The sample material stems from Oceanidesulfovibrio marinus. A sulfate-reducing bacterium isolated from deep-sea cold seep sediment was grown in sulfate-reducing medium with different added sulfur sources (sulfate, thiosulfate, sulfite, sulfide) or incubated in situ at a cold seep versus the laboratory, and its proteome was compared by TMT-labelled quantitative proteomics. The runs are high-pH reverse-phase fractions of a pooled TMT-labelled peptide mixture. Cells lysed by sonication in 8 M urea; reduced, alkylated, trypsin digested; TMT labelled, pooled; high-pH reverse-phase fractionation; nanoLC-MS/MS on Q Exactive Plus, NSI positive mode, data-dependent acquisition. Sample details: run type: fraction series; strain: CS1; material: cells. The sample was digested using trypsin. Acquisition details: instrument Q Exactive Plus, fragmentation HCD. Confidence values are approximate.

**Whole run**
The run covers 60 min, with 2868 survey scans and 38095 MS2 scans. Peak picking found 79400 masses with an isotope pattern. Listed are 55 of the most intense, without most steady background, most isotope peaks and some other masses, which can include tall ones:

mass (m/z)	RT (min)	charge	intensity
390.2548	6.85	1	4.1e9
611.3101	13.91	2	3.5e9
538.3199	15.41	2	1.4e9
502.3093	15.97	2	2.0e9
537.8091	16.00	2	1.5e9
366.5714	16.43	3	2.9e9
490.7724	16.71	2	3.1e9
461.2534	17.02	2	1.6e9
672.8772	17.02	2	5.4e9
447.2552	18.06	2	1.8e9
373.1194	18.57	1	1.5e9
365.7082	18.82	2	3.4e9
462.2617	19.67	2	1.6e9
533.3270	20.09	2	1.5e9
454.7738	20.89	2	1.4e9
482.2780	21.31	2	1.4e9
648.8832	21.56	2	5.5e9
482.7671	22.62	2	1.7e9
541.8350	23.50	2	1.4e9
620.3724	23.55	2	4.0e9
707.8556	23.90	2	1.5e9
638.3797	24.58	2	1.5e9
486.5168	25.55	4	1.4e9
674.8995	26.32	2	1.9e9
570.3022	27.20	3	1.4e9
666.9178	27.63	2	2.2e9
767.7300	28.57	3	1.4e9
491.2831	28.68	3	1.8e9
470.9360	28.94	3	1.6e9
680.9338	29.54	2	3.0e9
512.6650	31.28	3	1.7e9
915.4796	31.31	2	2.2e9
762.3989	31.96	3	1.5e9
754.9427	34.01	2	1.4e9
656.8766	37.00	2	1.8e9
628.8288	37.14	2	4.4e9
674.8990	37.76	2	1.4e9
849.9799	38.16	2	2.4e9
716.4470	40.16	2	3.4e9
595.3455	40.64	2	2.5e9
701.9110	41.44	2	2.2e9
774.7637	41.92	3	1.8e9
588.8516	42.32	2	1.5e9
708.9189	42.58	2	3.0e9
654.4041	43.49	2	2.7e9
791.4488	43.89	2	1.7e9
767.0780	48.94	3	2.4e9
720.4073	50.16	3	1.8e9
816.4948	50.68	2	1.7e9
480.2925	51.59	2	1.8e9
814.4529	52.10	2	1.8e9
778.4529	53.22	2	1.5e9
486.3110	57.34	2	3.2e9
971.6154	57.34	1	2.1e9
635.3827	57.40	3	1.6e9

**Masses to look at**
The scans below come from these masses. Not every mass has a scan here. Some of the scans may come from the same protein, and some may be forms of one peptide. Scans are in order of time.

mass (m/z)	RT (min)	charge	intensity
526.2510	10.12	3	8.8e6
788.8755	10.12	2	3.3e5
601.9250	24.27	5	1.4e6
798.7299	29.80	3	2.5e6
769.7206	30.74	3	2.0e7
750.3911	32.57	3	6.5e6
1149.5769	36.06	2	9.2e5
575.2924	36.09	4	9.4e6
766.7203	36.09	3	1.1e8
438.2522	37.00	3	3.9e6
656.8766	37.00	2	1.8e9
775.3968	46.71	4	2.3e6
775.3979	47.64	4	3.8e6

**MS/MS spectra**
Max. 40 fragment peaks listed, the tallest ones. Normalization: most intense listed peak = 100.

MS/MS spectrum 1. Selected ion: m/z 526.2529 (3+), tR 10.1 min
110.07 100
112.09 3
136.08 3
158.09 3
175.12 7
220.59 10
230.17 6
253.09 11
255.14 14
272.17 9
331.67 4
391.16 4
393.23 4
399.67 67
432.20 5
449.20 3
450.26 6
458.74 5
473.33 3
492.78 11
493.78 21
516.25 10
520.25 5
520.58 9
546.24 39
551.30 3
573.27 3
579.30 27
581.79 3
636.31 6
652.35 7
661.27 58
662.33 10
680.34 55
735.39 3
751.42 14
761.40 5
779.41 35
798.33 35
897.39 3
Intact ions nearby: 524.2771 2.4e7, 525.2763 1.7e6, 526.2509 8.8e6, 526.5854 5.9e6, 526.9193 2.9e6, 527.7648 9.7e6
Annotation:
imm(H): 110.07
imm(R-NH3): 112.09
imm(Y): 136.08
y_1-NH3: 158.09
y_1: 175.12
intact tag: 230.17
internal HD: 253.09
y_2-NH3: 255.14
y_2: 272.17
y_6-NH3++: 391.16
b_1: 393.23
y_6++: 399.67
y_3: 432.20
y_7++: 449.20
b_2: 450.26
b_6++: 458.74
b_7++: 516.25
precursor-H2O+++: 520.25
precursor-NH3+++: 520.58
y_4: 546.24
a_3: 551.30
b_8++: 573.27
b_3: 579.30
a_4: 652.35
y_5: 661.27
b_4-H2O: 662.33
b_4: 680.34
a_5: 751.42
b_5-H2O: 761.40
b_5: 779.41
y_6: 798.33
y_7: 897.39
Top hit: [TMT6plex]-YGETVHDNC[Carbamidomethyl]PR
Reliability: 0.99
Protein: cytochrome-c3 hydrogenase (DQK91_07030, A0A6P1ZIM3)

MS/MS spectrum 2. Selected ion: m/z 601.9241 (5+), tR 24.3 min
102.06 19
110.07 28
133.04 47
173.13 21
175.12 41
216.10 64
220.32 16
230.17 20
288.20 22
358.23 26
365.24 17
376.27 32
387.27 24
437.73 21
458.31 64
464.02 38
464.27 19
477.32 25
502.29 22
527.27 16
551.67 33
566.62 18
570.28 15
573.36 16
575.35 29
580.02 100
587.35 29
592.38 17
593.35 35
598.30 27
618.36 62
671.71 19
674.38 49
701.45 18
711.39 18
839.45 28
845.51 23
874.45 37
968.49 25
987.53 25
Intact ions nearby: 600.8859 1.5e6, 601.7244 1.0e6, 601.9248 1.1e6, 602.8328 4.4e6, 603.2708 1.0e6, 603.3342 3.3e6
Annotation:
imm(E): 102.06
imm(H): 110.07
imm(C(cam)): 133.04
y_1: 175.12
intact tag: 230.17
y_2: 288.20
y_3: 387.27
y_4: 458.31
b_10+++: 551.67
b_11+++: 575.35
y_5: 587.35
b_12+++: 618.36
b_13+++: 671.71
y_6: 674.38
b_8++: 701.45
Top hit: [TMT6plex]-K[TMT6plex]RPSVVYLHNAEC[Carbamidomethyl]TGC[Carbamidomethyl]SEAVLR as its M+1 isotope
Reliability: 0.98
Protein: cytochrome-c3 hydrogenase (DQK91_07030, A0A6P1ZIM3)

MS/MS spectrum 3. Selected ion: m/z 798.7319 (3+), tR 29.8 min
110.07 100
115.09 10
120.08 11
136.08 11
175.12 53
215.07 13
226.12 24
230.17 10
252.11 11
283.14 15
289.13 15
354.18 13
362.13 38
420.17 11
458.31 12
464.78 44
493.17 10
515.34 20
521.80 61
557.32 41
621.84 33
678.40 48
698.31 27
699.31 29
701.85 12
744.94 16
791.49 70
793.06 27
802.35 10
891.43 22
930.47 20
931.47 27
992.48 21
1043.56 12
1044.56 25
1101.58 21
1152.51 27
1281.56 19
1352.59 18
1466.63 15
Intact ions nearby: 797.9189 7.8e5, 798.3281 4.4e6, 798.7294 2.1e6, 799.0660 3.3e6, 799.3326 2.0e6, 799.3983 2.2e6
Annotation:
imm(H): 110.07
imm(Y): 136.08
y_1: 175.12
intact tag: 230.17
internal HN: 252.11
y_4: 458.31
b_6++: 464.78
b_3: 515.34
b_7++: 521.80
b_8++: 557.32
b_9++: 621.84
b_4: 678.40
b_10++: 701.85
b_5: 791.49
precursor-NH3+++: 793.06
y_14++: 802.35
y_8: 891.43
y_9: 992.48
y_10: 1152.51
y_11: 1281.56
y_12: 1352.59
y_13: 1466.63
Top hit: [TMT6plex]-SVVYLHNAEC[Carbamidomethyl]TGC[Carbamidomethyl]SEAVLR
Reliability: 0.99
Protein: cytochrome-c3 hydrogenase (DQK91_07030, A0A6P1ZIM3)

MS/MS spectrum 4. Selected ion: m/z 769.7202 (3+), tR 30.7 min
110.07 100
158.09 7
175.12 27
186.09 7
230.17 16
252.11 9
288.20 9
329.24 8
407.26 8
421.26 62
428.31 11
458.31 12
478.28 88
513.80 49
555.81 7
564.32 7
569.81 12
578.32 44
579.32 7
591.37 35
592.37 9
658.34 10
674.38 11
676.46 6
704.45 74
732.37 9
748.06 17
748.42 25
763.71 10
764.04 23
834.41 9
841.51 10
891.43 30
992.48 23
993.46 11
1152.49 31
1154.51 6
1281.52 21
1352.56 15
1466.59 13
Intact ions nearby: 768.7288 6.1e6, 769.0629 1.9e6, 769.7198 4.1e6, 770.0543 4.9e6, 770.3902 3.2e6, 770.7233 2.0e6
Relative to scan 3, the neutral mass is about 87.04 Da lighter. Recurring here: scan 3's y_1, y_4, y_8 and y_9. Moved by the same mass, divided by the ion's charge: scan 3's b_3 to 428.31 (b_2 here), b_4 to 591.37 (b_3 here), b_5 to 704.45 (b_4 here), b_6++ to 421.26 (b_5++ here), b_7++ to 478.28 (b_6++ here).
Annotation:
imm(H): 110.07
y_1-NH3: 158.09
y_1: 175.12
internal NA: 186.09
intact tag: 230.17
internal HN: 252.11
y_2: 288.20
b_1: 329.24
b_5++: 421.26
b_2: 428.31
y_4: 458.31
b_6++: 478.28
b_7++: 513.80
b_8-NH3++: 569.81
b_8++: 578.32
b_3: 591.37
b_9++: 658.34
y_6: 674.38
a_4: 676.46
b_4: 704.45
precursor-H2O+++: 763.71
precursor-NH3+++: 764.04
y_7: 834.41
b_5: 841.51
y_8: 891.43
y_9: 992.48
Top hit: [TMT6plex]-VVYLHNAEC[Carbamidomethyl]TGC[Carbamidomethyl]SEAVLR
Reliability: 0.99
Protein: cytochrome-c3 hydrogenase (DQK91_07030, A0A6P1ZIM3)

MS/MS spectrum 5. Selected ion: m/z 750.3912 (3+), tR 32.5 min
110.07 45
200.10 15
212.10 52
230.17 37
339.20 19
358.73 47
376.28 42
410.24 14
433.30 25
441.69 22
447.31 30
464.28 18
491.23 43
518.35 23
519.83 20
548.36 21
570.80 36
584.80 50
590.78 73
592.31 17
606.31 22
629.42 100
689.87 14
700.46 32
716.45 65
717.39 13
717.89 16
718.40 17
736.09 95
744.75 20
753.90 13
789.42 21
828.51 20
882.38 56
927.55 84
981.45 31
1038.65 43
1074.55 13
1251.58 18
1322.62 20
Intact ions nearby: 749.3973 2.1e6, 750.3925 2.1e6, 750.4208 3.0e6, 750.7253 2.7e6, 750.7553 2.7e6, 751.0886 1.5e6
Annotation:
intact tag: 230.17
y_5++: 358.73
y_1: 376.28
y_2: 447.31
y_7++: 464.28
y_3: 518.35
y_5: 716.45
b_6: 882.38
y_7: 927.55
b_7: 981.45
b_10: 1251.58
b_11: 1322.62
Top hit: [TMT6plex]-C[Carbamidomethyl]AC[Carbamidomethyl]FGGVQAAAPNPTAAK[TMT6plex]
Reliability: 0.90
Protein: cytochrome-c3 hydrogenase (DQK91_07030, A0A6P1ZIM3)

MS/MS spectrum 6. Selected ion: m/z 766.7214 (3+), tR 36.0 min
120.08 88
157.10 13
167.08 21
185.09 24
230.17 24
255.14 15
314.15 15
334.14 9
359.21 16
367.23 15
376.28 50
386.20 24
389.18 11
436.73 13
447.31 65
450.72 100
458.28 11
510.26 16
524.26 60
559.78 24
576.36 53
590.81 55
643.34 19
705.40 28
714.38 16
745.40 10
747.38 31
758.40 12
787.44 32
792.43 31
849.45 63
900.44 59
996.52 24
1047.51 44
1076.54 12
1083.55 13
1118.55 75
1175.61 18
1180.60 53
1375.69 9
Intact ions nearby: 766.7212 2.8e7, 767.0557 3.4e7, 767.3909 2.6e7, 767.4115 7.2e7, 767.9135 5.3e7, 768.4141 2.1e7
Annotation:
imm(F): 120.08
internal PS-CO: 157.10
internal PS-H2O: 167.08
internal PS: 185.09
intact tag: 230.17
internal GEF: 334.14
b_1: 367.23
y_1: 376.28
b_5++: 386.20
internal PSFG: 389.18
y_2: 447.31
b_6++: 450.72
b_7++: 524.26
b_8++: 559.78
y_3: 576.36
y_9++: 590.81
b_3: 643.34
y_4: 705.40
b_4: 714.38
y_5: 792.43
y_6: 849.45
b_6: 900.44
y_7: 996.52
b_7: 1047.51
y_8: 1083.55
b_8: 1118.55
y_9: 1180.60
Top hit: [TMT6plex]-HFEAGEFAPSFGSEEAK[TMT6plex]
Reliability: 0.99
Protein: cytochrome-c3 hydrogenase (DQK91_07030, A0A6P1ZIM3)
Probable second peptide in the scan: [TMT6plex]-EVTIDVTGMSPR, charge 2, m/z 767.41; its peaks: b_2 458.28, y_7 747.38, b_5 787.44, y_10 1076.54, b_9 1175.61

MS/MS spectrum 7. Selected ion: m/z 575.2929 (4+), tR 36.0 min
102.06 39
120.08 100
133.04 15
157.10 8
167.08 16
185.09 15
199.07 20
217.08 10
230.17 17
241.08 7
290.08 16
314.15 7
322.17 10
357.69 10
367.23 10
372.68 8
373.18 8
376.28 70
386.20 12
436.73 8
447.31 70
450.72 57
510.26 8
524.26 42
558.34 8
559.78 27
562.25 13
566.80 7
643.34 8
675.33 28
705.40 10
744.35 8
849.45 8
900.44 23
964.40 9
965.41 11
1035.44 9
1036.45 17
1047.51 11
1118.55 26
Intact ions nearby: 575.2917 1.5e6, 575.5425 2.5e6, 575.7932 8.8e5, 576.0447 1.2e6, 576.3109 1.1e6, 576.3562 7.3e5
Same neutral mass as scan 6, in a different charge state and at about the same time. Recurring here: scan 6's b_7, b_7++, b_8, b_8++, y_1, y_2, y_4 and y_6.
Annotation:
imm(E): 102.06
imm(F): 120.08
internal PS-CO: 157.10
internal PS-H2O: 167.08
internal PS: 185.09
internal SE-H2O: 199.07
internal SE: 217.08
intact tag: 230.17
b_3++: 322.17
b_4++: 357.69
b_1: 367.23
y_1: 376.28
b_5++: 386.20
y_2: 447.31
b_6++: 450.72
b_7++: 524.26
y_3-H2O: 558.34
b_8++: 559.78
b_3: 643.34
y_4: 705.40
y_6: 849.45
b_6: 900.44
b_7: 1047.51
b_8: 1118.55
Top hit: [TMT6plex]-HFEAGEFAPSFGSEEAK[TMT6plex]
Reliability: 0.99
Protein: cytochrome-c3 hydrogenase (DQK91_07030, A0A6P1ZIM3)

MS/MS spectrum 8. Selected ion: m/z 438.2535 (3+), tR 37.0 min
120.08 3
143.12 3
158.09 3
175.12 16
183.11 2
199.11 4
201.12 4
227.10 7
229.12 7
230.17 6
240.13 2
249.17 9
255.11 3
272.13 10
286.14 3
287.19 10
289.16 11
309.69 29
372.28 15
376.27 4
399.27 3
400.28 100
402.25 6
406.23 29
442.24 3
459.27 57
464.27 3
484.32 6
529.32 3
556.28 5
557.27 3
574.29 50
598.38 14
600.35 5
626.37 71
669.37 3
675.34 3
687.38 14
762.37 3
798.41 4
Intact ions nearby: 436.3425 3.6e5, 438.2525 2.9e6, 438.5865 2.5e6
Annotation:
y_1-NH3: 158.09
y_1: 175.12
internal PE-CO: 199.11
internal LD-CO: 201.12
internal PE: 227.10
internal LD: 229.12
intact tag: 230.17
y_2-NH3: 272.13
internal LDG: 286.14
b_1: 287.19
y_2: 289.16
a_2: 372.28
b_2: 400.28
y_3: 402.25
y_4-NH3: 442.24
y_4: 459.27
y_5-H2O: 556.28
y_5-NH3: 557.27
y_5: 574.29
a_4: 598.38
b_4: 626.37
y_6-H2O: 669.37
y_6: 687.38
y_7-H2O: 798.41
Top hit: [TMT6plex]-GLPELDGLNR
Reliability: 0.99
Protein: cytochrome-c3 hydrogenase (DQK91_07030, A0A6P1ZIM3)

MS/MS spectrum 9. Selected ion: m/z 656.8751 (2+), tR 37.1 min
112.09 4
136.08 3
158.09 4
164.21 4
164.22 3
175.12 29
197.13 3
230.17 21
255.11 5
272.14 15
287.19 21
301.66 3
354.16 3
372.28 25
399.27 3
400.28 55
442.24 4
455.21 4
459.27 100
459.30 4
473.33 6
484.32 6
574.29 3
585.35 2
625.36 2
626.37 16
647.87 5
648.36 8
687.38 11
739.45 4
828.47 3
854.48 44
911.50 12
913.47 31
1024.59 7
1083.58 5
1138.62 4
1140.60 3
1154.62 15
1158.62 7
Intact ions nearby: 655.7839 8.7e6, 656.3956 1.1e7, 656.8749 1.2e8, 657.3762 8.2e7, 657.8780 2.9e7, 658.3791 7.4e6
The same neutral mass as scan 8, at another charge and at about the same time. Recurring here: that scan's b_1, b_2, b_4, y_1, y_4, y_5 and y_6.
Annotation:
imm(R-NH3): 112.09
y_1-NH3: 158.09
y_1: 175.12
intact tag: 230.17
y_2-NH3: 272.14
b_1: 287.19
a_2: 372.28
b_2: 400.28
y_4-NH3: 442.24
internal PELD: 455.21
y_4: 459.27
y_5: 574.29
b_4: 626.37
precursor-H2O++: 647.87
precursor-NH3++: 648.36
y_6: 687.38
b_5: 739.45
b_6: 854.48
b_7: 911.50
y_8: 913.47
b_8: 1024.59
b_9: 1138.62
Top hit: [TMT6plex]-GLPELDGLNR
Reliability: 0.99
Protein: cytochrome-c3 hydrogenase (DQK91_07030, A0A6P1ZIM3)

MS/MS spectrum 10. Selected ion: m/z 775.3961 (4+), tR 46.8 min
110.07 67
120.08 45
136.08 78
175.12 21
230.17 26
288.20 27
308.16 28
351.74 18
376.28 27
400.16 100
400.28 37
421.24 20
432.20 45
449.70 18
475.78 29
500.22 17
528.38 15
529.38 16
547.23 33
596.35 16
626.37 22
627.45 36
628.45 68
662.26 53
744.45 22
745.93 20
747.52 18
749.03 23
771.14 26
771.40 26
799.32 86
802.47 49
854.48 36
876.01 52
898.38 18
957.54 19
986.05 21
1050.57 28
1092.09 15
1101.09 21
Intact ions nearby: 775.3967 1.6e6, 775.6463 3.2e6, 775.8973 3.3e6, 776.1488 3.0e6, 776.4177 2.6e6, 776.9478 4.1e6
Against scan 8, the neutral mass is about 1785.82 Da heavier. The peaks in common include scan 8's b_2, b_4 and y_1.
Annotation:
imm(H): 110.07
imm(F): 120.08
imm(Y): 136.08
y_1: 175.12
intact tag: 230.17
y_6++: 400.16
b_2: 400.28
y_3: 432.20
y_7++: 449.70
y_8++: 500.22
y_4: 547.23
b_4: 626.37
y_5: 662.26
b_12++: 745.93
y_19+++: 749.03
precursor-NH3++++: 771.14
precursor-NH3++++ 13C: 771.40
y_6: 799.32
b_13++: 802.47
b_6: 854.48
b_14++: 876.01
y_7: 898.38
b_15++: 957.54
b_16++: 986.05
b_17++: 1050.57
b_18-H2O++: 1092.09
b_18++: 1101.09
Top hit: [TMT6plex]-GLPELDGLNRPVLFYGETVHDN[Deamidated]C[Carbamidomethyl]PR
Reliability: 0.99
Protein: cytochrome-c3 hydrogenase (DQK91_07030, A0A6P1ZIM3)

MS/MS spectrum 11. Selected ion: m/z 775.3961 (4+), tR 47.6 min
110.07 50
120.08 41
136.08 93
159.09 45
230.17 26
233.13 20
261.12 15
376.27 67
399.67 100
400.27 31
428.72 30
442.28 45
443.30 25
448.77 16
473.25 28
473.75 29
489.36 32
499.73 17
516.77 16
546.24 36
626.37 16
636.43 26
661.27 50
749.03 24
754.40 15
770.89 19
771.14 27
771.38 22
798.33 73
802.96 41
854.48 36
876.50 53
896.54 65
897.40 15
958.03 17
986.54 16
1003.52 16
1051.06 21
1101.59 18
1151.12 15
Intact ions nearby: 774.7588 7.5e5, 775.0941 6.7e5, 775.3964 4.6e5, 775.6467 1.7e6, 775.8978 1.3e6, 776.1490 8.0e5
Same precursor as scan 10. A modification may sit on another residue here, which would move the fragments between the two sites. The peaks in common include that scan's b_2, b_4, b_6 and y_19+++.
Annotation:
imm(H): 110.07
imm(F): 120.08
imm(Y): 136.08
intact tag: 230.17
y_6++: 399.67
b_2: 400.27
y_8++: 499.73
y_4: 546.24
b_4: 626.37
y_5: 661.27
y_19+++: 749.03
precursor-H2O++++: 770.89
precursor-NH3++++: 771.14
y_6: 798.33
b_13++: 802.96
b_6: 854.48
b_14++: 876.50
y_7: 897.40
b_15++: 958.03
b_16++: 986.54
b_17++: 1051.06
b_18++: 1101.59
b_19++: 1151.12
Top hit: [TMT6plex]-GLPELDGLN[Deamidated]RPVLFYGETVHDNC[Carbamidomethyl]PR
Reliability: 0.90
Protein: cytochrome-c3 hydrogenase (DQK91_07030, A0A6P1ZIM3)

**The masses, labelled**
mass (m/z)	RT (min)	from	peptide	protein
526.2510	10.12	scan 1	[TMT6plex]-YGETVHDNC[Carbamidomethyl]PR	cytochrome-c3 hydrogenase (A0A6P1ZIM3)
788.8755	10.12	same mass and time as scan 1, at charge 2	[TMT6plex]-YGETVHDNC[Carbamidomethyl]PR	cytochrome-c3 hydrogenase (A0A6P1ZIM3)
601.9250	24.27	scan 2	[TMT6plex]-K[TMT6plex]RPSVVYLHNAEC[Carbamidomethyl]TGC[Carbamidomethyl]SEAVLR as its M+1 isotope	cytochrome-c3 hydrogenase (A0A6P1ZIM3)
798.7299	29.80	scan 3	[TMT6plex]-SVVYLHNAEC[Carbamidomethyl]TGC[Carbamidomethyl]SEAVLR	cytochrome-c3 hydrogenase (A0A6P1ZIM3)
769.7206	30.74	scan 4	[TMT6plex]-VVYLHNAEC[Carbamidomethyl]TGC[Carbamidomethyl]SEAVLR	cytochrome-c3 hydrogenase (A0A6P1ZIM3)
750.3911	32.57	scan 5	[TMT6plex]-C[Carbamidomethyl]AC[Carbamidomethyl]FGGVQAAAPNPTAAK[TMT6plex]	cytochrome-c3 hydrogenase (A0A6P1ZIM3)
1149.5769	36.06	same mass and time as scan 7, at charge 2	[TMT6plex]-HFEAGEFAPSFGSEEAK[TMT6plex]	cytochrome-c3 hydrogenase (A0A6P1ZIM3)
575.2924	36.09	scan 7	[TMT6plex]-HFEAGEFAPSFGSEEAK[TMT6plex]	cytochrome-c3 hydrogenase (A0A6P1ZIM3)
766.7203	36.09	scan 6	[TMT6plex]-HFEAGEFAPSFGSEEAK[TMT6plex]	cytochrome-c3 hydrogenase (A0A6P1ZIM3)
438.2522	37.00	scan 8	[TMT6plex]-GLPELDGLNR	cytochrome-c3 hydrogenase (A0A6P1ZIM3)
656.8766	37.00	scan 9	[TMT6plex]-GLPELDGLNR	cytochrome-c3 hydrogenase (A0A6P1ZIM3)
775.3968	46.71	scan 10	[TMT6plex]-GLPELDGLNRPVLFYGETVHDN[Deamidated]C[Carbamidomethyl]PR	cytochrome-c3 hydrogenase (A0A6P1ZIM3)
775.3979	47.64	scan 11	[TMT6plex]-GLPELDGLN[Deamidated]RPVLFYGETVHDNC[Carbamidomethyl]PR	cytochrome-c3 hydrogenase (A0A6P1ZIM3)

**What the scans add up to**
- Scans 1, 2, 3, 4, 5, 6, 7, 8, 9, 10 and 11: 8 peptides of cytochrome-c3 hydrogenase (DQK91_07030, A0A6P1ZIM3). These scans cover residues 55-76, 162-179, 216-240 and 243-259 of its 314 residues.